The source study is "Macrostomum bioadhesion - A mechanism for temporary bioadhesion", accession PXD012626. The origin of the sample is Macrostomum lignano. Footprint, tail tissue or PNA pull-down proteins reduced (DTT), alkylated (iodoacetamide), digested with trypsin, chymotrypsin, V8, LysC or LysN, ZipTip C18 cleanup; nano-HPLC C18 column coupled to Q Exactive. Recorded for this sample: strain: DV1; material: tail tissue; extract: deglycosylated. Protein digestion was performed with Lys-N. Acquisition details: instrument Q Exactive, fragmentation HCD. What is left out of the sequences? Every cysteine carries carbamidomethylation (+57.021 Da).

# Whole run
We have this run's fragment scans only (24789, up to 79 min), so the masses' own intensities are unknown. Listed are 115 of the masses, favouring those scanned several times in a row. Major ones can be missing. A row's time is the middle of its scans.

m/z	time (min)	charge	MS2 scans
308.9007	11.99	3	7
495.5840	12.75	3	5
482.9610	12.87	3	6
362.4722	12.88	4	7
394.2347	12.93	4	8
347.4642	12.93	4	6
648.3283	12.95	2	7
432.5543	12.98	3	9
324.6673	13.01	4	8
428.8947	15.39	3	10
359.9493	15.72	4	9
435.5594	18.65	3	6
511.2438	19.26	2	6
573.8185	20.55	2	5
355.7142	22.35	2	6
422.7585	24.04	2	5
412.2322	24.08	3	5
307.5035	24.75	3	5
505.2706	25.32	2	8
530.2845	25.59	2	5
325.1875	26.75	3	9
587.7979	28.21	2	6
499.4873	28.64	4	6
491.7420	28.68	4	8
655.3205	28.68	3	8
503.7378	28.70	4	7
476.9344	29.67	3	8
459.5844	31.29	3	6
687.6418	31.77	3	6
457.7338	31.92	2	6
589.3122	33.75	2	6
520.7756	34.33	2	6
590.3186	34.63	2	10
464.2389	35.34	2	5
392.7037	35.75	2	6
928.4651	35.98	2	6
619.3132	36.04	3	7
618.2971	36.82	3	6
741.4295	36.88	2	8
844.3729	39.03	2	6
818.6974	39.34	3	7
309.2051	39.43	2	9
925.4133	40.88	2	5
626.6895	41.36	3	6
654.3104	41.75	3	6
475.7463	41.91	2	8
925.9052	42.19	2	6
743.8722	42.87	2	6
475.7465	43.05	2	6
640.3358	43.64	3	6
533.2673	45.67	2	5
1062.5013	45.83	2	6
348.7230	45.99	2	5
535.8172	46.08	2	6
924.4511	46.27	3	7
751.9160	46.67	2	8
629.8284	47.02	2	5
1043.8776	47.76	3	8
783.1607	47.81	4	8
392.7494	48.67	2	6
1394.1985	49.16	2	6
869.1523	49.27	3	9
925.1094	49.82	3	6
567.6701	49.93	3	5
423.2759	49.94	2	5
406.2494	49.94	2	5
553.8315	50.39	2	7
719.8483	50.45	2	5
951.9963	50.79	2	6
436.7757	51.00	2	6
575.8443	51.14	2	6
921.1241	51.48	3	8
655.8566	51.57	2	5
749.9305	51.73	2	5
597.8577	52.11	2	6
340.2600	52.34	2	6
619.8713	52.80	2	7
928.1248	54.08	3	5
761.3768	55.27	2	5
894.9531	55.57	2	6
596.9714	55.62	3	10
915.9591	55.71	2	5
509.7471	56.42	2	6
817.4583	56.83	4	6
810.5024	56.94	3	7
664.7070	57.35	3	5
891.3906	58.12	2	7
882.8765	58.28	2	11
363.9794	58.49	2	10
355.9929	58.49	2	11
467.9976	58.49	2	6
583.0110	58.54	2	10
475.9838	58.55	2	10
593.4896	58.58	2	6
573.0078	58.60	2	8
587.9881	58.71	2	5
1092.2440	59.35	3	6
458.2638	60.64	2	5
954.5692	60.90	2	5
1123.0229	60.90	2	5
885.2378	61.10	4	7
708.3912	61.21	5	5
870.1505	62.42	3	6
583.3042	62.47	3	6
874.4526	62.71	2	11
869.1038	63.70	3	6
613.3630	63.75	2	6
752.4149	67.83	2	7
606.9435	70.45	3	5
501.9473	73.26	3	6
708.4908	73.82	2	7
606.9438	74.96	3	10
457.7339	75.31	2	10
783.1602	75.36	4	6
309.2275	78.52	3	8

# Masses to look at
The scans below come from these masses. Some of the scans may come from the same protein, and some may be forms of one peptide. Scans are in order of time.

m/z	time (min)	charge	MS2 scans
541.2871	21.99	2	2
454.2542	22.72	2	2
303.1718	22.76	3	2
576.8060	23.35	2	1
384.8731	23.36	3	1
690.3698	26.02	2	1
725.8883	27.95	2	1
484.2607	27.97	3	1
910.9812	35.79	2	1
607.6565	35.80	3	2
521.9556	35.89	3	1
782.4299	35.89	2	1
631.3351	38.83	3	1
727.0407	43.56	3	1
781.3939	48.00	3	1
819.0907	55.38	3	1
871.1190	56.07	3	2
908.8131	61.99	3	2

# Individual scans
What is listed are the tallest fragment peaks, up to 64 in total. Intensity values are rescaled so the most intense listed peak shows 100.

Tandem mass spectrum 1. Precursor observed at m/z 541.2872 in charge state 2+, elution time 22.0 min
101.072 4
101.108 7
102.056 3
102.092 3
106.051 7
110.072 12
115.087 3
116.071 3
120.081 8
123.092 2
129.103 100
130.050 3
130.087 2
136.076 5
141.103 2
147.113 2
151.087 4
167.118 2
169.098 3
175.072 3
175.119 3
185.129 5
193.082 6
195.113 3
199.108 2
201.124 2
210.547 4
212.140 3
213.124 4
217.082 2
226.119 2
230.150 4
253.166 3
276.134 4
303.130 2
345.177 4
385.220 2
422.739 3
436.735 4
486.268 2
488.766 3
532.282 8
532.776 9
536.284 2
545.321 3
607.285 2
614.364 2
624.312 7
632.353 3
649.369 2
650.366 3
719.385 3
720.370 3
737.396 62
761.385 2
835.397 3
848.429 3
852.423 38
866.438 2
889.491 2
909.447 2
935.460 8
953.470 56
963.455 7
Putative peptide: KTDLRFQSS
P(correct): 99%
Fragment assignments:
* 101.07 = Q immonium
* 101.11 = a1
* 106.05 = y1
* 120.08 = F immonium
* 175.07 = y2-H2O
* 193.08 = y2
* 212.14 = b2-H2O
* 213.12 = b2-NH3
* 217.08 = internal-TD
* 230.15 = b2
* 276.13 = internal-FQ
* 303.13 = y3-H2O
* 345.18 = b3
* 385.22 = internal-DLR
* 436.74 = b7-NH3++
* 486.27 = internal-TDLR
* 488.77 = b8++
* 532.28 = prec-H2O++
* 532.78 = prec-NH3++
* 545.32 = internal-LRFQ
* 607.29 = y5-NH3
* 614.36 = b5
* 624.31 = y5
* 719.39 = y6-H2O
* 720.37 = y6-NH3
* 737.40 = y6
* 835.40 = y7-NH3
* 852.42 = y7
* 889.49 = b7
* 935.46 = y8-H2O
* 953.47 = y8

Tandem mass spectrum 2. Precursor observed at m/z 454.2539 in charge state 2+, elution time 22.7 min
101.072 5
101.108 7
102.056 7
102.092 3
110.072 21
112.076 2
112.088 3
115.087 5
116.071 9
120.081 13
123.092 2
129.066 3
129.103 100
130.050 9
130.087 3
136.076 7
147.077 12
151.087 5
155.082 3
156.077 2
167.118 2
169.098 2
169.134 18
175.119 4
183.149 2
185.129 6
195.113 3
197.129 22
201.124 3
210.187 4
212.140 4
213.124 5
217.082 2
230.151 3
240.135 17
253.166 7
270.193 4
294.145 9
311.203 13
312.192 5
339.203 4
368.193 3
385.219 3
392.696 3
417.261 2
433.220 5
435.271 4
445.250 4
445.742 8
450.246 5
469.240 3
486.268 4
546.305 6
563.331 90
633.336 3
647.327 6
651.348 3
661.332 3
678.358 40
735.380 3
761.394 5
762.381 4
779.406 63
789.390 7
Relative to scan 1, the neutral mass is about 174.07 Da lighter. Recurring here: that scan's b2. Moved by the same mass: that scan's y5 to 450.25 (y3 here), y6 to 563.33 (y4 here), y7 to 678.36 (y5 here), y8 to 779.41 (y6 here).
Putative peptide: KTDLRFQ
P(correct): 99%
Fragment assignments:
* 101.07 = Q immonium
* 101.11 = a1
* 112.09 = R-NH3 immonium
* 120.08 = F immonium
* 129.07 = y1-H2O
* 130.05 = y1-NH3
* 147.08 = y1
* 212.14 = b2-H2O
* 213.12 = b2-NH3
* 217.08 = internal-TD
* 230.15 = b2
* 270.19 = internal-LR
* 294.15 = y2
* 385.22 = internal-DLR
* 417.26 = internal-LRF
* 433.22 = y3-NH3
* 445.25 = prec-H2O++
* 445.74 = prec-NH3++
* 450.25 = y3
* 486.27 = internal-TDLR
* 546.31 = y4-NH3
* 563.33 = y4
* 661.33 = y5-NH3
* 678.36 = y5
* 761.39 = y6-H2O
* 762.38 = y6-NH3
* 779.41 = y6

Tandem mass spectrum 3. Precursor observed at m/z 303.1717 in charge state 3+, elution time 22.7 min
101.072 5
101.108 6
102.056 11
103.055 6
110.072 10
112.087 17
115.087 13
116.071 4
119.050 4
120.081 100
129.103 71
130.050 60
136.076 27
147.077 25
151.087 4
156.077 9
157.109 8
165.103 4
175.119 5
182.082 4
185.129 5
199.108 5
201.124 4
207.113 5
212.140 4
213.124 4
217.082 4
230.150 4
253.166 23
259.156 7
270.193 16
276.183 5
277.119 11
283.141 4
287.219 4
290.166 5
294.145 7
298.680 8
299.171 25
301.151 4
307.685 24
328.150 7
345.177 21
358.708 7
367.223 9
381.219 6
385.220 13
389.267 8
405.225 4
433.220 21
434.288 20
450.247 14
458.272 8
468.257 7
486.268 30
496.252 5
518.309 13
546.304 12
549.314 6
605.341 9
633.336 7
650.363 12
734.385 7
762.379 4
The same neutral mass as scan 2, at another charge and at about the same time. Recurring here: scan 2's b2, y1, y2 and y3.
Putative peptide: KTDLRFQ
P(correct): 99%
Fragment assignments:
* 101.07 = Q immonium
* 101.11 = a1
* 112.09 = R-NH3 immonium
* 120.08 = F immonium
* 130.05 = y1-NH3
* 147.08 = y1
* 212.14 = b2-H2O
* 213.12 = b2-NH3
* 217.08 = internal-TD
* 230.15 = b2
* 270.19 = internal-LR
* 277.12 = y2-NH3
* 294.15 = y2
* 298.68 = b5-H2O++
* 299.17 = b5-NH3++
* 307.69 = b5++
* 328.15 = b3-NH3
* 345.18 = b3
* 381.22 = b6++
* 385.22 = internal-DLR
* 433.22 = y3-NH3
* 450.25 = y3
* 486.27 = internal-TDLR
* 546.30 = y4-NH3
* 762.38 = y6-NH3

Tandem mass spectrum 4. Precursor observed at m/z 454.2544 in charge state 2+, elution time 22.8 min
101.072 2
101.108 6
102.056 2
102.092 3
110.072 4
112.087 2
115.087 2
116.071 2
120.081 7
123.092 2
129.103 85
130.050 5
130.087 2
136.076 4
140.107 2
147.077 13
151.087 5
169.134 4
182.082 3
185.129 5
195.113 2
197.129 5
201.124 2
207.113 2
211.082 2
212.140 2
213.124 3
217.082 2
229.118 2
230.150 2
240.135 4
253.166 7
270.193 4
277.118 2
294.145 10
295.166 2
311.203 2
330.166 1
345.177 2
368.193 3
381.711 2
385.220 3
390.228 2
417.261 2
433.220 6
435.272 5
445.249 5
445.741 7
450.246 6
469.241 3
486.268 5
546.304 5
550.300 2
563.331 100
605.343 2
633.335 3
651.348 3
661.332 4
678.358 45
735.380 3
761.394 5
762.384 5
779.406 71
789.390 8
Same neutral mass as scan 3, in a different charge state and at about the same time. Shared peaks include that scan's b2, b3, y1, y2 and y3.
Putative peptide: KTDLRFQ
P(correct): 99%
Fragment assignments:
* 101.07 = Q immonium
* 101.11 = a1
* 112.09 = R-NH3 immonium
* 120.08 = F immonium
* 130.05 = y1-NH3
* 147.08 = y1
* 201.12 = internal-DL-CO
* 212.14 = b2-H2O
* 213.12 = b2-NH3
* 217.08 = internal-TD
* 229.12 = internal-DL
* 230.15 = b2
* 270.19 = internal-LR
* 277.12 = y2-NH3
* 294.15 = y2
* 330.17 = internal-TDL
* 345.18 = b3
* 385.22 = internal-DLR
* 417.26 = internal-LRF
* 433.22 = y3-NH3
* 445.25 = prec-H2O++
* 445.74 = prec-NH3++
* 450.25 = y3
* 486.27 = internal-TDLR
* 546.30 = y4-NH3
* 563.33 = y4
* 661.33 = y5-NH3
* 678.36 = y5
* 761.39 = y6-H2O
* 762.38 = y6-NH3
* 779.41 = y6

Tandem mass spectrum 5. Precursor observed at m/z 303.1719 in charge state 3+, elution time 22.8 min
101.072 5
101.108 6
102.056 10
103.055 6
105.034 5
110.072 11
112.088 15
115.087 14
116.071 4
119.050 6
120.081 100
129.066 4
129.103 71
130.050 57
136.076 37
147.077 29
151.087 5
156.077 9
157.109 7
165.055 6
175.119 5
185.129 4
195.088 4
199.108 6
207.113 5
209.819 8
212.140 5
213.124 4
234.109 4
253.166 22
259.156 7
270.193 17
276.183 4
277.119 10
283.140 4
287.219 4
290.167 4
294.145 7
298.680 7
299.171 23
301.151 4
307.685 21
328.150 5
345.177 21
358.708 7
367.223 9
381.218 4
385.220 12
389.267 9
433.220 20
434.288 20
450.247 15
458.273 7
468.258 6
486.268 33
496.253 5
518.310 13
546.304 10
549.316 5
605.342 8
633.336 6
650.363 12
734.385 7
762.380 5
The same neutral mass as scan 4, in a different charge state and at about the same time. The peaks in common include that scan's b3, y1, y2 and y3.
Putative peptide: KTDLRFQ
P(correct): 99%
Fragment assignments:
* 101.07 = Q immonium
* 101.11 = a1
* 112.09 = R-NH3 immonium
* 120.08 = F immonium
* 129.07 = y1-H2O
* 130.05 = y1-NH3
* 147.08 = y1
* 212.14 = b2-H2O
* 213.12 = b2-NH3
* 270.19 = internal-LR
* 277.12 = y2-NH3
* 294.15 = y2
* 298.68 = b5-H2O++
* 299.17 = b5-NH3++
* 307.69 = b5++
* 328.15 = b3-NH3
* 345.18 = b3
* 381.22 = b6++
* 385.22 = internal-DLR
* 433.22 = y3-NH3
* 450.25 = y3
* 486.27 = internal-TDLR
* 546.30 = y4-NH3
* 762.38 = y6-NH3

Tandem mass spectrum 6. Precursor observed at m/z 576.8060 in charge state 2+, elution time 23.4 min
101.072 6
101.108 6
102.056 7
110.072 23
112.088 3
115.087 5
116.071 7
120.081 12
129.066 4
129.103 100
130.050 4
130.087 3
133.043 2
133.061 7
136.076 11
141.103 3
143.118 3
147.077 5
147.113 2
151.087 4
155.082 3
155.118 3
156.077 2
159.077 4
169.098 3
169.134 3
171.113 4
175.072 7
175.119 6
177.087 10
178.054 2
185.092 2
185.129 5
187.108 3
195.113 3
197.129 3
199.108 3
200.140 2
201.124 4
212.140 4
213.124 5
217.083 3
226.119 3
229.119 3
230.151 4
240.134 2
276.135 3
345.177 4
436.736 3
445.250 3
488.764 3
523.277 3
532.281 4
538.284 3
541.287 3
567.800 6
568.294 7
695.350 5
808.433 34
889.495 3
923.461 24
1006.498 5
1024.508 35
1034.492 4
Relative to scan 1, this peptide measures about 71.04 Da heavier. The peaks in common include scan 1's b2, b3, b7 and b8++. Moved by the same mass: that scan's y1 to 177.09 (y2 here), y5 to 695.35 (y6 here), y6 to 808.43 (y7 here), y7 to 923.46 (y8 here), y8 to 1024.51 (y9 here).
Putative peptide: KTDLRFQSSA
P(correct): 99%
Fragment assignments:
* 101.07 = Q immonium
* 101.11 = a1
* 112.09 = R-NH3 immonium
* 120.08 = F immonium
* 159.08 = y2-H2O
* 177.09 = y2
* 212.14 = b2-H2O
* 213.12 = b2-NH3
* 230.15 = b2
* 345.18 = b3
* 436.74 = b7-NH3++
* 445.25 = b7++
* 488.76 = b8++
* 523.28 = b9-H2O++
* 532.28 = b9++
* 567.80 = prec-H2O++
* 568.29 = prec-NH3++
* 695.35 = y6
* 808.43 = y7
* 889.50 = b7
* 923.46 = y8
* 1006.50 = y9-H2O
* 1024.51 = y9

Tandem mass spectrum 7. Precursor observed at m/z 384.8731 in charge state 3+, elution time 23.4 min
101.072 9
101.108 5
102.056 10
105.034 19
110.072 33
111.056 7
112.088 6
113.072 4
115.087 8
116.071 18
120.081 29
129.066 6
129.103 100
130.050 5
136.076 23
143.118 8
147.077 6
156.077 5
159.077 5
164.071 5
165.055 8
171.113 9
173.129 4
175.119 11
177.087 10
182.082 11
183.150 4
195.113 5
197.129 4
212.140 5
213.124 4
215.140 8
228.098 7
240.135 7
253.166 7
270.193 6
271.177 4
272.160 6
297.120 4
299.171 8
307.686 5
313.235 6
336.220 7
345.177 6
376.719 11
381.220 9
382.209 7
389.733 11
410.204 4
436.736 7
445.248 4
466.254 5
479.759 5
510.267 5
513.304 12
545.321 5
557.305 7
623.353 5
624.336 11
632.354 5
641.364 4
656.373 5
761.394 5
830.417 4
Same neutral mass as scan 6, in a different charge state and at about the same time. Shared peaks include that scan's b3, b7++ and y2.
Putative peptide: KTDLRFQSSA
P(correct): 95%
Fragment assignments:
* 101.07 = Q immonium
* 101.11 = a1
* 112.09 = R-NH3 immonium
* 120.08 = F immonium
* 159.08 = y2-H2O
* 177.09 = y2
* 212.14 = b2-H2O
* 213.12 = b2-NH3
* 299.17 = b5-NH3++
* 307.69 = b5++
* 345.18 = b3
* 381.22 = b6++
* 436.74 = b7-NH3++
* 445.25 = b7++
* 479.76 = b8-H2O++

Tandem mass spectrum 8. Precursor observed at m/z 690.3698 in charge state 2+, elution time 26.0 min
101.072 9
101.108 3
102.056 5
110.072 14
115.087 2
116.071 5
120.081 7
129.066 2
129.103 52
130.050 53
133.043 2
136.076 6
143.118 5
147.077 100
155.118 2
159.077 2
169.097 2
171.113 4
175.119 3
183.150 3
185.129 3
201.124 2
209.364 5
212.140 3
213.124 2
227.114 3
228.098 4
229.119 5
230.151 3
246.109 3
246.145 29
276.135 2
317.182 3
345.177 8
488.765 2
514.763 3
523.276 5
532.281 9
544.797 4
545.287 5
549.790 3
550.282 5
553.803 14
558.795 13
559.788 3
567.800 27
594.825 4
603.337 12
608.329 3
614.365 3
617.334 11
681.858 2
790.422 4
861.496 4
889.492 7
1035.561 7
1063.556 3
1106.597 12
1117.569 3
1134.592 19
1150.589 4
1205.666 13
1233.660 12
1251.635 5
Against scan 6, the neutral mass is about 227.13 Da heavier. Recurring here: scan 6's b2, b3, b7, b8++ and b9++. Moved by the same mass: that scan's y7 to 1035.56 (y9 here), y8 to 1150.59 (y10 here), y9 to 1251.64 (y11 here).
Putative peptide: KTDLRFQSSAVQ
P(correct): 99%
Fragment assignments:
* 101.07 = Q immonium
* 101.11 = a1
* 120.08 = F immonium
* 129.07 = y1-H2O
* 130.05 = y1-NH3
* 143.12 = internal-AV-CO
* 147.08 = y1
* 159.08 = internal-SA
* 171.11 = internal-AV
* 212.14 = b2-H2O
* 213.12 = b2-NH3
* 228.10 = internal-SSA-H2O
* 229.12 = y2-NH3
* 230.15 = b2
* 246.11 = internal-SSA
* 246.15 = y2
* 276.14 = internal-FQ
* 317.18 = y3
* 345.18 = b3
* 488.77 = b8++
* 523.28 = b9-H2O++
* 532.28 = b9++
* 558.80 = b10-H2O++
* 567.80 = b10++
* 608.33 = b11-H2O++
* 614.37 = b5
* 617.33 = b11++
* 681.86 = prec-NH3++
* 861.50 = a7
* 889.49 = b7
* 1035.56 = y9
* 1063.56 = b9
* 1106.60 = a10
* 1117.57 = b10-NH3
* 1134.59 = b10
* 1150.59 = y10
* 1205.67 = a11
* 1233.66 = b11
* 1251.64 = y11

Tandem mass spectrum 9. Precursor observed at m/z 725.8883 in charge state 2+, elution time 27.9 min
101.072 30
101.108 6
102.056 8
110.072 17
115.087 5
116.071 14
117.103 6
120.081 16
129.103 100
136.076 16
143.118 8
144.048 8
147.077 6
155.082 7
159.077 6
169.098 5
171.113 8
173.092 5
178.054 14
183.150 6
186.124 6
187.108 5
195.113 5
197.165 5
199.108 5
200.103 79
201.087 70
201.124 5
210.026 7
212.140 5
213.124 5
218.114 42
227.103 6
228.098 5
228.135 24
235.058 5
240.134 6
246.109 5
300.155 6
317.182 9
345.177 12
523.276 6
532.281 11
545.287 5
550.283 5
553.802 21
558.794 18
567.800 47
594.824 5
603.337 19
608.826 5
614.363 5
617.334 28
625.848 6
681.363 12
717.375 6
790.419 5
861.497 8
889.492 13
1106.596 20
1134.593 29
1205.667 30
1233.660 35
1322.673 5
Compared with scan 8, the neutral mass is about 71.04 Da heavier. Recurring here: that scan's b3, b5, b7, b9++, b10, b10++, b11 and b11++. Shifted by that mass: scan 8's y1 to 218.11 (y2 here), y2 to 317.18 (y3 here), y9 to 1106.60 (y10 here), y11 to 1322.67 (y12 here).
Putative peptide: KTDLRFQSSAVQA
P(correct): 99%
Fragment assignments:
* 101.07 = Q immonium
* 101.11 = a1
* 120.08 = F immonium
* 143.12 = internal-AV-CO
* 159.08 = internal-SA
* 171.11 = internal-AV
* 200.10 = y2-H2O
* 201.09 = y2-NH3
* 212.14 = b2-H2O
* 213.12 = b2-NH3
* 218.11 = y2
* 228.10 = internal-SSA-H2O
* 228.14 = internal-VQ
* 246.11 = internal-SSA
* 300.16 = y3-NH3
* 317.18 = y3
* 345.18 = b3
* 523.28 = b9-H2O++
* 532.28 = b9++
* 545.29 = y10-NH3++
* 553.80 = y10++
* 558.79 = b10-H2O++
* 567.80 = b10++
* 608.83 = b11-NH3++
* 614.36 = b5
* 617.33 = b11++
* 681.36 = b12++
* 717.38 = prec-NH3++
* 861.50 = a7
* 889.49 = b7
* 1106.60 = y10
* 1134.59 = b10
* 1205.67 = a11
* 1233.66 = b11
* 1322.67 = y12

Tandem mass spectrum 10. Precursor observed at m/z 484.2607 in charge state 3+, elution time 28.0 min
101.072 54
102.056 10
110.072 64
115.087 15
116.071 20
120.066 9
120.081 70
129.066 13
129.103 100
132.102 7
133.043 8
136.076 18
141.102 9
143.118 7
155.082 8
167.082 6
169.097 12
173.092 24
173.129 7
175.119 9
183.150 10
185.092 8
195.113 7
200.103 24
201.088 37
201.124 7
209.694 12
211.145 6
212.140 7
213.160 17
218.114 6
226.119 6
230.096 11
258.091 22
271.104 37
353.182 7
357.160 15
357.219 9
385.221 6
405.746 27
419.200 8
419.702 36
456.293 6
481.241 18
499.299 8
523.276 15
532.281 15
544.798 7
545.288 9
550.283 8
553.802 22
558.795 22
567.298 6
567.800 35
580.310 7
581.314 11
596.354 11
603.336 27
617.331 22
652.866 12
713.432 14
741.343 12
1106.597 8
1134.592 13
Same neutral mass as scan 9, in a different charge state and at about the same time. The peaks in common include that scan's b9++, b10, b10++, b11++, y2, y10 and y10++.
Putative peptide: KTDLRFQSSAVQA
P(correct): 90%
Fragment assignments:
* 101.07 = Q immonium
* 120.08 = F immonium
* 173.09 = b3++
* 200.10 = y2-H2O
* 201.09 = y2-NH3
* 212.14 = b2-H2O
* 218.11 = y2
* 385.22 = internal-DLR
* 523.28 = b9-H2O++
* 532.28 = b9++
* 544.80 = y10-H2O++
* 545.29 = y10-NH3++
* 553.80 = y10++
* 558.80 = b10-H2O++
* 567.80 = b10++
* 596.35 = b5-H2O
* 617.33 = b11++
* 1106.60 = y10
* 1134.59 = b10

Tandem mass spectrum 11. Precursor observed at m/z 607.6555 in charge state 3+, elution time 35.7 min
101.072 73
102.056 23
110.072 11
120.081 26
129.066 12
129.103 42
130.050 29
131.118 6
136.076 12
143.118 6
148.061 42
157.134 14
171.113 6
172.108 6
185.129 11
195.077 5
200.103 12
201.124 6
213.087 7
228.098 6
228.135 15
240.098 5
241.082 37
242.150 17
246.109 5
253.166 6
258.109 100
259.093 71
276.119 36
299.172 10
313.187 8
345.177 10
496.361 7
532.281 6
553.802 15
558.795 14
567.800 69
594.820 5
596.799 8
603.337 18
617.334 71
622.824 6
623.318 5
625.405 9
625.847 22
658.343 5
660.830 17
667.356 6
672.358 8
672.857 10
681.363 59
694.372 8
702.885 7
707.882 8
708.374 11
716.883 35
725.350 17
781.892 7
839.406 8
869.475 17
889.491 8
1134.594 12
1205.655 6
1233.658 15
Relative to scan 9, this peptide measures about 370.18 Da heavier. Recurring here: scan 9's b3, b7, b9++, b10, b10++, b11, b11++ and b12++.
Putative peptide: KTDLRFQSSAVQALQE
P(correct): 99%
Fragment assignments:
* 101.07 = Q immonium
* 102.06 = E immonium
* 120.08 = F immonium
* 130.05 = y1-H2O
* 143.12 = internal-AV-CO
* 148.06 = y1
* 157.13 = internal-AL-CO
* 171.11 = internal-AV
* 172.11 = internal-QA-CO
* 185.13 = internal-AL
* 200.10 = internal-QA
* 228.10 = internal-SSA-H2O
* 228.14 = internal-VQ
* 242.15 = internal-LQ
* 246.11 = internal-SSA
* 258.11 = y2-H2O
* 259.09 = y2-NH3
* 276.12 = y2
* 299.17 = b5-NH3++
* 313.19 = internal-QAL
* 345.18 = b3
* 532.28 = b9++
* 558.80 = b10-H2O++
* 567.80 = b10++
* 617.33 = b11++
* 672.36 = b12-H2O++
* 672.86 = b12-H2O++ isotope
* 681.36 = b12++
* 707.88 = b13-H2O++
* 708.37 = b13-NH3++
* 716.88 = b13++
* 889.49 = b7
* 1134.59 = b10
* 1233.66 = b11

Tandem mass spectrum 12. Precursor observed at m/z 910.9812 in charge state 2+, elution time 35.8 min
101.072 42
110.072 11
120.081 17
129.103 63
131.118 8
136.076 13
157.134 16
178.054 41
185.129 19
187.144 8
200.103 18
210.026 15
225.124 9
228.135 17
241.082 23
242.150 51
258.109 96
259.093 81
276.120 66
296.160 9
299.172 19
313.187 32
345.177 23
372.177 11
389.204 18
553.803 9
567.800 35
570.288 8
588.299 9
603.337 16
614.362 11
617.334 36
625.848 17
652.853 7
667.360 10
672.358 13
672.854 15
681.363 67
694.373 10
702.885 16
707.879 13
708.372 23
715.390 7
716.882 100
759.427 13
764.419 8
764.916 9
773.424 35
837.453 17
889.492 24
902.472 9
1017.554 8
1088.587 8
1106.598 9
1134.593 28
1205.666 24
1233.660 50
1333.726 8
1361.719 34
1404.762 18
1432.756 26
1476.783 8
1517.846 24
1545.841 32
Same neutral mass as scan 11, in a different charge state and at about the same time. Shared peaks include scan 11's b7, b10, b10++, b11, b11++, b12++, b13++ and y2.
Putative peptide: KTDLRFQSSAVQALQE
P(correct): 99%
Fragment assignments:
* 101.07 = Q immonium
* 120.08 = F immonium
* 157.13 = internal-AL-CO
* 185.13 = internal-AL
* 200.10 = internal-QA
* 228.14 = internal-VQ
* 242.15 = internal-LQ
* 258.11 = y2-H2O
* 259.09 = y2-NH3
* 276.12 = y2
* 299.17 = internal-AVQ
* 313.19 = internal-QAL
* 345.18 = b3
* 372.18 = y3-NH3
* 389.20 = y3
* 567.80 = b10++
* 570.29 = y5-H2O
* 588.30 = y5
* 614.36 = b5
* 617.33 = b11++
* 672.36 = b12-H2O++
* 672.85 = b12-NH3++
* 681.36 = b12++
* 707.88 = b13-H2O++
* 708.37 = b13-NH3++
* 716.88 = b13++
* 764.42 = b14-H2O++
* 764.92 = b14-NH3++
* 773.42 = b14++
* 837.45 = b15++
* 889.49 = b7
* 902.47 = prec-NH3++
* 1106.60 = a10
* 1134.59 = b10
* 1205.67 = a11
* 1233.66 = b11
* 1333.73 = a12
* 1361.72 = b12
* 1404.76 = a13
* 1432.76 = b13
* 1476.78 = y13
* 1517.85 = a14
* 1545.84 = b14

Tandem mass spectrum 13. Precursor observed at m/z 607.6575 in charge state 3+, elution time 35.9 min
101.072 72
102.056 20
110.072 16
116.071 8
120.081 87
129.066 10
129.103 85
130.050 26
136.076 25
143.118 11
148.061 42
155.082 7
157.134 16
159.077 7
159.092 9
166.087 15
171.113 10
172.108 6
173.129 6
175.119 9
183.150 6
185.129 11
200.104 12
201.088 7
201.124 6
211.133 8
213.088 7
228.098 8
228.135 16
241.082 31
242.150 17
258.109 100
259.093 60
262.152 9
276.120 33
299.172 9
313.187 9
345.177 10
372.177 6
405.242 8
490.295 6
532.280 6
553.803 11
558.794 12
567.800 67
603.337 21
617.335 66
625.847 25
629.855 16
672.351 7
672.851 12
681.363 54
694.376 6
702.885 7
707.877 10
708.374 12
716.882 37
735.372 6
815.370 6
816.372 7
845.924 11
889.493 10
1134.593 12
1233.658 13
The same neutral mass as scan 12, at another charge and at about the same time. Shared peaks include that scan's b7, b10, b10++, b11, b11++, b12++, b13++ and y2.
Putative peptide: KTDLRFQSSAVQALQE
P(correct): 99%
Fragment assignments:
* 101.07 = Q immonium
* 102.06 = E immonium
* 120.08 = F immonium
* 130.05 = y1-H2O
* 143.12 = internal-AV-CO
* 148.06 = y1
* 157.13 = internal-AL-CO
* 159.08 = internal-SA
* 171.11 = internal-AV
* 172.11 = internal-QA-CO
* 185.13 = internal-AL
* 200.10 = internal-QA
* 228.14 = internal-VQ
* 242.15 = internal-LQ
* 258.11 = y2-H2O
* 259.09 = y2-NH3
* 276.12 = y2
* 299.17 = b5-NH3++
* 313.19 = internal-QAL
* 345.18 = b3
* 372.18 = y3-NH3
* 532.28 = b9++
* 558.79 = b10-H2O++
* 567.80 = b10++
* 617.34 = b11++
* 672.85 = b12-NH3++
* 681.36 = b12++
* 707.88 = b13-H2O++
* 708.37 = b13-NH3++
* 716.88 = b13++
* 889.49 = b7
* 1134.59 = b10
* 1233.66 = b11

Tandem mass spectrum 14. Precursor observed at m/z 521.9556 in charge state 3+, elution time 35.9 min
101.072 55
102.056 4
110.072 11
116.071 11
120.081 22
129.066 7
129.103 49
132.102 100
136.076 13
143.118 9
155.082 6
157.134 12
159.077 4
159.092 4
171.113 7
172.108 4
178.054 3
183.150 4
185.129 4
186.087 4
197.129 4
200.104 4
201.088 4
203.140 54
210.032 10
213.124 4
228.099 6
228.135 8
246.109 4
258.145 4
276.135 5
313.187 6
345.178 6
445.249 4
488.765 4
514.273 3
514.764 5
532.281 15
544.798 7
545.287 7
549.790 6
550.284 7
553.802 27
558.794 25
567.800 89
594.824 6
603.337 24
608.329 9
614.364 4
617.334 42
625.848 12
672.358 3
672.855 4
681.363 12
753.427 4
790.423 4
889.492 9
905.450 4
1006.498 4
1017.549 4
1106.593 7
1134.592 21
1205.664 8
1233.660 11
Against scan 9, the neutral mass is about 113.08 Da heavier. The peaks in common include scan 9's b5, b7, b9++, b10, b10++, b11, b11++ and b12++.
Putative peptide: KTDLRFQSSAVQAL
P(correct): 99%
Fragment assignments:
* 101.07 = Q immonium
* 120.08 = F immonium
* 132.10 = y1
* 143.12 = internal-AV-CO
* 159.08 = internal-SA
* 171.11 = internal-AV
* 172.11 = internal-QA-CO
* 185.13 = y2-H2O
* 200.10 = internal-QA
* 203.14 = y2
* 213.12 = b2-NH3
* 228.10 = internal-SSA-H2O
* 228.14 = internal-VQ
* 246.11 = internal-SSA
* 258.15 = internal-SAV
* 276.14 = internal-FQ
* 313.19 = y3-H2O
* 345.18 = b3
* 445.25 = b7++
* 488.77 = b8++
* 532.28 = b9++
* 544.80 = y10-H2O++
* 545.29 = y10-NH3++
* 553.80 = y10++
* 558.79 = b10-H2O++
* 567.80 = b10++
* 608.33 = b11-H2O++
* 614.36 = b5
* 617.33 = b11++
* 672.36 = b12-H2O++
* 672.86 = b12-NH3++
* 681.36 = b12++
* 889.49 = b7
* 1106.59 = y10
* 1134.59 = b10
* 1205.66 = a11
* 1233.66 = b11

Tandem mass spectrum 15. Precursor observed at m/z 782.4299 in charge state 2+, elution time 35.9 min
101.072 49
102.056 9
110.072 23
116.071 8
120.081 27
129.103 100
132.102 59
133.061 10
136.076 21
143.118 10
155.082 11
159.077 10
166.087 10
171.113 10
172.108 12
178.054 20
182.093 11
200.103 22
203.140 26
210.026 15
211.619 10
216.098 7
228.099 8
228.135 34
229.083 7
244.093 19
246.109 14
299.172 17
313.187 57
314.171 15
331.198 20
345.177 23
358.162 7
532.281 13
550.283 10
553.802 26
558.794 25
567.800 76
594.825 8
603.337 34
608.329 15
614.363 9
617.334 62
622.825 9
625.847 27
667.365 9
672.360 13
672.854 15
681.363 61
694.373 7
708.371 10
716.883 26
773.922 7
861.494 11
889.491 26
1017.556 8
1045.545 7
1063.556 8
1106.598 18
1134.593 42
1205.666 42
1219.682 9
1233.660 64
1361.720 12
The same neutral mass as scan 14, in a different charge state and at about the same time. Shared peaks include scan 14's b10++, b11, b11++, b12++, y1, y2, y10 and y10++.
Putative peptide: KTDLRFQSSAVQAL
P(correct): 99%
Fragment assignments:
* 101.07 = Q immonium
* 120.08 = F immonium
* 132.10 = y1
* 143.12 = internal-AV-CO
* 159.08 = internal-SA
* 171.11 = internal-AV
* 172.11 = internal-QA-CO
* 200.10 = internal-QA
* 203.14 = y2
* 216.10 = internal-QS
* 228.10 = internal-SSA-H2O
* 228.14 = internal-VQ
* 246.11 = internal-SSA
* 299.17 = internal-AVQ
* 313.19 = y3-H2O
* 314.17 = y3-NH3
* 331.20 = y3
* 345.18 = b3
* 532.28 = b9++
* 553.80 = y10++
* 558.79 = b10-H2O++
* 567.80 = b10++
* 608.33 = b11-H2O++
* 614.36 = b5
* 617.33 = b11++
* 672.36 = b12-H2O++
* 672.85 = b12-NH3++
* 681.36 = b12++
* 708.37 = b13-NH3++
* 716.88 = b13++
* 773.92 = prec-NH3++
* 861.49 = a7
* 889.49 = b7
* 1045.55 = b9-H2O
* 1063.56 = b9
* 1106.60 = y10
* 1134.59 = b10
* 1205.67 = a11
* 1219.68 = y11
* 1233.66 = b11
* 1361.72 = b12

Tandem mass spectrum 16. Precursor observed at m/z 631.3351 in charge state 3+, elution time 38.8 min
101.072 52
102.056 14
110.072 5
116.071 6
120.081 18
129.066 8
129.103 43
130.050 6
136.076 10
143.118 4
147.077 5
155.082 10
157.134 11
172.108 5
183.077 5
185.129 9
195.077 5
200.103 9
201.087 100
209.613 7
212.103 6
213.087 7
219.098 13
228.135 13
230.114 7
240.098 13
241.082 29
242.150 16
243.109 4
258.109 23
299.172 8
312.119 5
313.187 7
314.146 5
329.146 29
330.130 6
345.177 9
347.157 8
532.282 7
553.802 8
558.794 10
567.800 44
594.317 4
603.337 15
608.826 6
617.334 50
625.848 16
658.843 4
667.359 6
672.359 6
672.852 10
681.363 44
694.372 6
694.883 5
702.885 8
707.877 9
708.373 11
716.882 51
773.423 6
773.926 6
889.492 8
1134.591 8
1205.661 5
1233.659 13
Compared with scan 13, this peptide measures about 71.03 Da heavier. The peaks in common include that scan's b7, b9++, b10, b10++, b11, b11++, b12++ and b13++. Moved by the same mass: scan 13's y1 to 219.10 (y2 here), y2 to 347.16 (y3 here).
Putative peptide: KTDLRFQSSAVQALQEA
P(correct): 99%
Fragment assignments:
* 101.07 = Q immonium
* 102.06 = E immonium
* 120.08 = F immonium
* 157.13 = internal-AL-CO
* 172.11 = internal-QA-CO
* 185.13 = internal-AL
* 200.10 = internal-QA
* 201.09 = y2-H2O
* 219.10 = y2
* 228.14 = internal-VQ
* 230.11 = internal-QE-CO
* 240.10 = internal-QE-H2O
* 242.15 = internal-LQ
* 258.11 = internal-QE
* 299.17 = b5-NH3++
* 313.19 = internal-QAL
* 329.15 = y3-H2O
* 330.13 = y3-NH3
* 345.18 = b3
* 347.16 = y3
* 532.28 = b9++
* 558.79 = b10-H2O++
* 567.80 = b10++
* 608.83 = b11-NH3++
* 617.33 = b11++
* 672.36 = b12-H2O++
* 672.85 = b12-NH3++
* 681.36 = b12++
* 707.88 = b13-H2O++
* 708.37 = b13-NH3++
* 716.88 = b13++
* 773.42 = b14++
* 773.93 = b14++ isotope
* 889.49 = b7
* 1134.59 = b10
* 1205.66 = a11
* 1233.66 = b11

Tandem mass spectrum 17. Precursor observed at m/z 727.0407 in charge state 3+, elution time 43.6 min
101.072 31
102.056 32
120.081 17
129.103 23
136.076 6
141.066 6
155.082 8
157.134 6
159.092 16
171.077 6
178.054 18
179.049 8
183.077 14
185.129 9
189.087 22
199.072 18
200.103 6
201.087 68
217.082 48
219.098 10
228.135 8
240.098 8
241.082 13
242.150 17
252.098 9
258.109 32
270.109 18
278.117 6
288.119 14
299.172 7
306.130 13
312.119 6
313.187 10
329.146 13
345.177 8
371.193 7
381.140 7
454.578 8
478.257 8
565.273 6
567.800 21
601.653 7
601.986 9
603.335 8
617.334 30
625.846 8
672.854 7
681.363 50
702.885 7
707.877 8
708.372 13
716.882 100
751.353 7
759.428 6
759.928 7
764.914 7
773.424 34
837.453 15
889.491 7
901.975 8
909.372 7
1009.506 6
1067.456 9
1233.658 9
Against scan 16, the neutral mass is about 287.12 Da heavier. Shared peaks include scan 16's b7, b10++, b11, b11++, b12++, b13++, b14++ and y2.
Putative peptide: KTDLRFQSSAVQALQEASEA
P(correct): 99%
Fragment assignments:
* 101.07 = Q immonium
* 102.06 = E immonium
* 120.08 = F immonium
* 157.13 = internal-AL-CO
* 185.13 = internal-AL
* 189.09 = internal-TD-CO
* 199.07 = internal-TD-H2O
* 200.10 = internal-QA
* 201.09 = y2-H2O
* 217.08 = internal-TD
* 219.10 = y2
* 228.14 = internal-VQ
* 240.10 = internal-QE-H2O
* 242.15 = internal-LQ
* 258.11 = internal-QE
* 288.12 = y3-H2O
* 299.17 = b5-NH3++
* 306.13 = y3
* 313.19 = internal-QAL
* 329.15 = internal-QEA
* 345.18 = b3
* 371.19 = internal-LQE
* 567.80 = b10++
* 617.33 = b11++
* 672.85 = b12-NH3++
* 681.36 = b12++
* 707.88 = b13-H2O++
* 708.37 = b13-NH3++
* 716.88 = b13++
* 764.91 = b14-NH3++
* 773.42 = b14++
* 837.45 = b15++
* 889.49 = b7
* 901.98 = b16++
* 1233.66 = b11

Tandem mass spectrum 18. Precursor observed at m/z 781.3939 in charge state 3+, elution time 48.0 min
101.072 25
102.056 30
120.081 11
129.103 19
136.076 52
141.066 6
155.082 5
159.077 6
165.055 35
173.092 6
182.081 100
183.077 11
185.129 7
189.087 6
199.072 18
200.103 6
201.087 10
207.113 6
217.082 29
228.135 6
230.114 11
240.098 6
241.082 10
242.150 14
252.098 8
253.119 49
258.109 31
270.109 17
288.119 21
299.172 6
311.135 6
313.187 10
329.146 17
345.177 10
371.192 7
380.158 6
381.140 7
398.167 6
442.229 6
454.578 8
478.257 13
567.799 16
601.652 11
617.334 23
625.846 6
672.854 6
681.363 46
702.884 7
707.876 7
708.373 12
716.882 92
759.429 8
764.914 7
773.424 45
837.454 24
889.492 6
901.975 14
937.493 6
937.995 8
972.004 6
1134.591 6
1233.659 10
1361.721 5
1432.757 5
Relative to scan 17, this peptide measures about 163.06 Da heavier. Shared peaks include scan 17's b10++, b11, b11++, b12++, b13++, b14++, b15++ and b16++.
Putative peptide: KTDLRFQSSAVQALQEASEAY
P(correct): 99%
Fragment assignments:
* 101.07 = Q immonium
* 102.06 = E immonium
* 120.08 = F immonium
* 136.08 = Y immonium
* 141.07 = internal-SA-H2O
* 159.08 = internal-SA
* 173.09 = b3++
* 182.08 = y1
* 183.08 = internal-EA-H2O
* 185.13 = internal-AL
* 189.09 = internal-TD-CO
* 199.07 = internal-TD-H2O
* 200.10 = internal-QA
* 201.09 = internal-EA
* 217.08 = internal-TD
* 228.14 = internal-VQ
* 230.11 = internal-QE-CO
* 240.10 = internal-QE-H2O
* 242.15 = internal-LQ
* 253.12 = y2
* 258.11 = internal-QE
* 270.11 = internal-EAS-H2O
* 288.12 = internal-EAS
* 299.17 = b5-NH3++
* 311.14 = internal-QEA-H2O
* 313.19 = internal-QAL
* 329.15 = internal-QEA
* 345.18 = b3
* 371.19 = internal-LQE
* 442.23 = internal-ALQE
* 567.80 = b10++
* 617.33 = b11++
* 672.85 = b12-NH3++
* 681.36 = b12++
* 707.88 = b13-H2O++
* 708.37 = b13-NH3++
* 716.88 = b13++
* 764.91 = b14-NH3++
* 773.42 = b14++
* 837.45 = b15++
* 889.49 = b7
* 901.98 = b16++
* 937.49 = b17++
* 938.00 = b17++ isotope
* 972.00 = b18-H2O++
* 1134.59 = b10
* 1233.66 = b11
* 1361.72 = b12
* 1432.76 = b13

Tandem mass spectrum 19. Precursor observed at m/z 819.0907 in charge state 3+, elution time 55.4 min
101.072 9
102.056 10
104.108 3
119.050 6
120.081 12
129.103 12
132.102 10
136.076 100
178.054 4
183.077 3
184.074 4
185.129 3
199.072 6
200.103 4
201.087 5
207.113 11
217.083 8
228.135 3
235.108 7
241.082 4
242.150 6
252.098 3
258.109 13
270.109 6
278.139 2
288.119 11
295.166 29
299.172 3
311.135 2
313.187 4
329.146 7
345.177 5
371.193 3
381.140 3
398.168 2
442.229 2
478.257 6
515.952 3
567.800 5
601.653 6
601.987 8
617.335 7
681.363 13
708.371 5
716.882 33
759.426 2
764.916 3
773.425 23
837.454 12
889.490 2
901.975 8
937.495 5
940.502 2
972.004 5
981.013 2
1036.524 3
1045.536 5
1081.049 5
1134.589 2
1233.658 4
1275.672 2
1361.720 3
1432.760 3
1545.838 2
Against scan 18, this peptide measures about 113.09 Da heavier. The peaks in common include scan 18's b12, b12++, b13, b13++, b14++, b15++, b16++ and b17++. Shifted by that mass: that scan's y1 to 295.17 (y2 here).
Putative peptide: KTDLRFQSSAVQALQEASEAYL
P(correct): 99%
Fragment assignments:
* 101.07 = Q immonium
* 102.06 = E immonium
* 120.08 = F immonium
* 132.10 = y1
* 136.08 = Y immonium
* 183.08 = internal-EA-H2O
* 185.13 = internal-AL
* 199.07 = internal-TD-H2O
* 200.10 = internal-QA
* 201.09 = internal-EA
* 207.11 = internal-AY-CO
* 217.08 = internal-TD
* 228.14 = internal-VQ
* 235.11 = internal-AY
* 242.15 = internal-LQ
* 258.11 = internal-QE
* 270.11 = internal-EAS-H2O
* 288.12 = internal-EAS
* 295.17 = y2
* 299.17 = b5-NH3++
* 311.14 = internal-QEA-H2O
* 313.19 = internal-QAL
* 329.15 = internal-QEA
* 345.18 = b3
* 371.19 = internal-LQE
* 442.23 = internal-ALQE
* 567.80 = b10++
* 617.34 = b11++
* 681.36 = b12++
* 708.37 = b13-NH3++
* 716.88 = b13++
* 764.92 = b14-NH3++
* 773.43 = b14++
* 837.45 = b15++
* 889.49 = b7
* 901.98 = b16++
* 937.50 = b17++
* 972.00 = b18-H2O++
* 981.01 = b18++
* 1036.52 = b19-H2O++
* 1045.54 = b19++
* 1081.05 = b20++
* 1134.59 = b10
* 1233.66 = b11
* 1361.72 = b12
* 1432.76 = b13
* 1545.84 = b14

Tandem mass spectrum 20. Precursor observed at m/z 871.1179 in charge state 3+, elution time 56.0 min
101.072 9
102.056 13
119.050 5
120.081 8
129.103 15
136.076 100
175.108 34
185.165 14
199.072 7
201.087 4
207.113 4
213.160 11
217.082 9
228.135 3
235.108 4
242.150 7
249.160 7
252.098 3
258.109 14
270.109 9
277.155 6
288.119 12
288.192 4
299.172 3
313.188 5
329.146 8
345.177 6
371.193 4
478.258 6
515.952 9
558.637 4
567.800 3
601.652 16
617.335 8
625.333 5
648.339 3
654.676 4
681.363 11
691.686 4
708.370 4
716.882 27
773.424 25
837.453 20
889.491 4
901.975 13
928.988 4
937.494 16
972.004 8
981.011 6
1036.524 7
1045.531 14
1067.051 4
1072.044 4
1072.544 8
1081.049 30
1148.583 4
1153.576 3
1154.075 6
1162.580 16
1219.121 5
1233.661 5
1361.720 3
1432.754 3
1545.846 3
Against scan 19, this peptide measures about 156.08 Da heavier. Recurring here: that scan's b14, b14++, b15++, b16++, b17++, b18++, b19++ and b20++. Shifted by that mass: scan 19's y1 to 288.19 (y3 here).
Putative peptide: KTDLRFQSSAVQALQEASEAYLVG
P(correct): 99%
Fragment assignments:
* 101.07 = Q immonium
* 102.06 = E immonium
* 120.08 = F immonium
* 136.08 = Y immonium
* 175.11 = y2
* 185.17 = internal-LV-CO
* 199.07 = internal-TD-H2O
* 201.09 = internal-EA
* 207.11 = internal-AY-CO
* 213.16 = internal-LV
* 217.08 = internal-TD
* 228.14 = internal-VQ
* 235.11 = internal-AY
* 242.15 = internal-LQ
* 249.16 = internal-YL-CO
* 258.11 = internal-QE
* 270.11 = internal-EAS-H2O
* 277.16 = internal-YL
* 288.12 = internal-EAS
* 288.19 = y3
* 299.17 = b5-NH3++
* 313.19 = internal-QAL
* 329.15 = internal-QEA
* 345.18 = b3
* 371.19 = internal-LQE
* 567.80 = b10++
* 617.34 = b11++
* 681.36 = b12++
* 708.37 = b13-NH3++
* 716.88 = b13++
* 773.42 = b14++
* 837.45 = b15++
* 889.49 = b7
* 901.98 = b16++
* 928.99 = b17-NH3++
* 937.49 = b17++
* 972.00 = b18-H2O++
* 981.01 = b18++
* 1036.52 = b19-H2O++
* 1045.53 = b19++
* 1072.04 = b20-H2O++
* 1072.54 = b20-NH3++
* 1081.05 = b20++
* 1153.58 = b21-H2O++
* 1154.08 = b21-NH3++
* 1162.58 = b21++
* 1219.12 = b22++
* 1233.66 = b11
* 1361.72 = b12
* 1432.75 = b13
* 1545.85 = b14

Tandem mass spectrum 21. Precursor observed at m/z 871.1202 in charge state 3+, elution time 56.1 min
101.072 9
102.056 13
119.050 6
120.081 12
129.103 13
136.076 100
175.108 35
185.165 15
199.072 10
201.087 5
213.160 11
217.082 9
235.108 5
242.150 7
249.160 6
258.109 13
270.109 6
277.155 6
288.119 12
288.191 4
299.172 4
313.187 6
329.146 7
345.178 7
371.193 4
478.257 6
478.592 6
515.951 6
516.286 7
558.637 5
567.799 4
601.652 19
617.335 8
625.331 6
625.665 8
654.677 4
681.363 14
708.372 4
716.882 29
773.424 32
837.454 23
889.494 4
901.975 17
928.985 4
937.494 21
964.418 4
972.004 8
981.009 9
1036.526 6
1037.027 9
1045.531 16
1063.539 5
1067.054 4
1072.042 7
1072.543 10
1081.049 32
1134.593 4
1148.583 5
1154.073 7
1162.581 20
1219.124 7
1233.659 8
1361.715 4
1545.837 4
The same precursor as scan 20 and at about the same time. Shared peaks include that scan's b17++, b18++, b19++, b20++, b21++, b22++, y2 and y3.
Putative peptide: KTDLRFQSSAVQALQEASEAYLVG
P(correct): 99%
Fragment assignments:
* 101.07 = Q immonium
* 102.06 = E immonium
* 120.08 = F immonium
* 136.08 = Y immonium
* 175.11 = y2
* 185.17 = internal-LV-CO
* 199.07 = internal-TD-H2O
* 201.09 = internal-EA
* 213.16 = internal-LV
* 217.08 = internal-TD
* 235.11 = internal-AY
* 242.15 = internal-LQ
* 249.16 = internal-YL-CO
* 258.11 = internal-QE
* 270.11 = internal-EAS-H2O
* 277.16 = internal-YL
* 288.12 = internal-EAS
* 288.19 = y3
* 299.17 = b5-NH3++
* 313.19 = internal-QAL
* 329.15 = internal-QEA
* 345.18 = b3
* 371.19 = internal-LQE
* 567.80 = b10++
* 617.34 = b11++
* 681.36 = b12++
* 708.37 = b13-NH3++
* 716.88 = b13++
* 773.42 = b14++
* 837.45 = b15++
* 889.49 = b7
* 901.98 = b16++
* 928.99 = b17-NH3++
* 937.49 = b17++
* 972.00 = b18-H2O++
* 981.01 = b18++
* 1036.53 = b19-H2O++
* 1037.03 = b19-NH3++
* 1045.53 = b19++
* 1072.04 = b20-H2O++
* 1072.54 = b20-NH3++
* 1081.05 = b20++
* 1134.59 = b10
* 1154.07 = b21-NH3++
* 1162.58 = b21++
* 1219.12 = b22++
* 1233.66 = b11
* 1361.72 = b12
* 1545.84 = b14

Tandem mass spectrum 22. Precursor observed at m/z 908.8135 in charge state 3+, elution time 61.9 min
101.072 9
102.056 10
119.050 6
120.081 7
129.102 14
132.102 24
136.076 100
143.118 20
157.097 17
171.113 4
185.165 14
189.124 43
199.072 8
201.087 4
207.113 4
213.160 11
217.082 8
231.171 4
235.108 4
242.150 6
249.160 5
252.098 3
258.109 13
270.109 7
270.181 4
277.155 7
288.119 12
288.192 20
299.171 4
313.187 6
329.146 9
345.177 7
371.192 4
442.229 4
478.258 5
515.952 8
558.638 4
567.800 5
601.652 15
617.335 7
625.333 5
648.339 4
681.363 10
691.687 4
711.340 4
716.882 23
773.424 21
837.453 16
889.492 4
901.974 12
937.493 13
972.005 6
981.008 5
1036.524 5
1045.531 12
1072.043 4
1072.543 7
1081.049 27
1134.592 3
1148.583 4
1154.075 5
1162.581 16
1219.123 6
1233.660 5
Relative to scan 21, this peptide measures about 113.08 Da heavier. Shared peaks include that scan's b15++, b16++, b17++, b18++, b19++, b20++, b21++ and b22++. Shifted by that mass: scan 21's y2 to 288.19 (y3 here).
Putative peptide: KTDLRFQSSAVQALQEASEAYLVGL
P(correct): 99%
Fragment assignments:
* 101.07 = Q immonium
* 102.06 = E immonium
* 120.08 = F immonium
* 129.10 = internal-VG-CO
* 132.10 = y1
* 136.08 = Y immonium
* 157.10 = internal-VG
* 171.11 = y2-H2O
* 185.17 = internal-LV-CO
* 189.12 = y2
* 199.07 = internal-TD-H2O
* 201.09 = internal-EA
* 207.11 = internal-AY-CO
* 213.16 = internal-LV
* 217.08 = internal-TD
* 235.11 = internal-AY
* 242.15 = internal-LQ
* 249.16 = internal-YL-CO
* 258.11 = internal-QE
* 270.11 = internal-EAS-H2O
* 270.18 = y3-H2O
* 277.16 = internal-YL
* 288.12 = internal-EAS
* 288.19 = y3
* 299.17 = b5-NH3++
* 313.19 = internal-QAL
* 329.15 = internal-QEA
* 345.18 = b3
* 371.19 = internal-LQE
* 442.23 = internal-ALQE
* 567.80 = b10++
* 617.34 = b11++
* 681.36 = b12++
* 716.88 = b13++
* 773.42 = b14++
* 837.45 = b15++
* 889.49 = b7
* 901.97 = b16++
* 937.49 = b17++
* 972.01 = b18-H2O++
* 981.01 = b18++
* 1036.52 = b19-H2O++
* 1045.53 = b19++
* 1072.04 = b20-H2O++
* 1072.54 = b20-NH3++
* 1081.05 = b20++
* 1134.59 = b10
* 1154.08 = b21-NH3++
* 1162.58 = b21++
* 1219.12 = b22++
* 1233.66 = b11

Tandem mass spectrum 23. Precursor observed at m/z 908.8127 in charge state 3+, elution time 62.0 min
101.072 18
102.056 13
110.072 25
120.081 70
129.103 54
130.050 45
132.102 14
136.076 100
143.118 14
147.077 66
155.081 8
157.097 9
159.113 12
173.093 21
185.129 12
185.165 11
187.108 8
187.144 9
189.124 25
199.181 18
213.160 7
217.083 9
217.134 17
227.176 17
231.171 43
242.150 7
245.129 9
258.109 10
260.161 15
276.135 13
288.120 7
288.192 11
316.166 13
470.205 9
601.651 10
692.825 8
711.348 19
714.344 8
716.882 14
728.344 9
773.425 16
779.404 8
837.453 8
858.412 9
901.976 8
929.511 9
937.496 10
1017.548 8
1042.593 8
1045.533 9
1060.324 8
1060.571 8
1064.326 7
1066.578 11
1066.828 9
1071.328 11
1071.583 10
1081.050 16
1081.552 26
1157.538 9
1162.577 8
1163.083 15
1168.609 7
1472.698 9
Same precursor as scan 22 and at about the same time. Shared peaks include that scan's b16++, b17++, b19++, b20++, b21++, y1, y2 and y3.
Putative peptide: KTDLRFQSSAVQALQEASEAYLVGL
P(correct): 99%
Fragment assignments:
* 101.07 = Q immonium
* 102.06 = E immonium
* 120.08 = F immonium
* 132.10 = y1
* 136.08 = Y immonium
* 173.09 = b3++
* 189.12 = y2
* 288.12 = internal-EAS
* 288.19 = y3
* 716.88 = b13++
* 773.43 = b14++
* 837.45 = b15++
* 901.98 = b16++
* 937.50 = b17++
* 1045.53 = b19++
* 1081.05 = b20++
* 1081.55 = b20++ isotope
* 1162.58 = b21++
* 1163.08 = b21++ isotope

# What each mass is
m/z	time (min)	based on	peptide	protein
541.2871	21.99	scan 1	KTDLRFQSS	Histone H3 (A0A267ER72)
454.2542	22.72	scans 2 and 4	KTDLRFQ	Histone H3 (A0A267ER72)
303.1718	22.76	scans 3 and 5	KTDLRFQ	Histone H3 (A0A267ER72)
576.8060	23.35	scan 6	KTDLRFQSSA	Histone H3 (A0A267ER72)
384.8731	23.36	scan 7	KTDLRFQSSA	Histone H3 (A0A267ER72)
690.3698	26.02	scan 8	KTDLRFQSSAVQ	Histone H3 (A0A267ER72)
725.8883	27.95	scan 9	KTDLRFQSSAVQA	Histone H3 (A0A267ER72)
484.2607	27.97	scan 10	KTDLRFQSSAVQA	Histone H3 (A0A267ER72)
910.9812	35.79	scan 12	KTDLRFQSSAVQALQE	Histone H3 (A0A267ER72)
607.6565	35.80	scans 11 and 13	KTDLRFQSSAVQALQE	Histone H3 (A0A267ER72)
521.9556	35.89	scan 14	KTDLRFQSSAVQAL	Histone H3 (A0A267ER72)
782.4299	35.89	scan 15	KTDLRFQSSAVQAL	Histone H3 (A0A267ER72)
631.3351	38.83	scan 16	KTDLRFQSSAVQALQEA	Histone H3 (A0A267ER72)
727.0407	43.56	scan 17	KTDLRFQSSAVQALQEASEA	Histone H3 (A0A267ER72)
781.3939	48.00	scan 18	KTDLRFQSSAVQALQEASEAY	Histone H3 (A0A267ER72)
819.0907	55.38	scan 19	KTDLRFQSSAVQALQEASEAYL	Histone H3 (A0A267ER72)
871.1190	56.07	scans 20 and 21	KTDLRFQSSAVQALQEASEAYLVG	Histone H3 (A0A267ER72)
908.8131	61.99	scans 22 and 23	KTDLRFQSSAVQALQEASEAYLVGL	Histone H3 (A0A267ER72)

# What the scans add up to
- Scans 1, 2, 3, 4, 5, 6, 7, 8, 9, 10, 11, 12, 13, 14, 15, 16, 17, 18, 19, 20, 21, 22 and 23: 13 peptides of Histone H3 (BOX15_Mlig007297g1, A0A267ER72). These scans cover residues 94-118 of its 150 residues.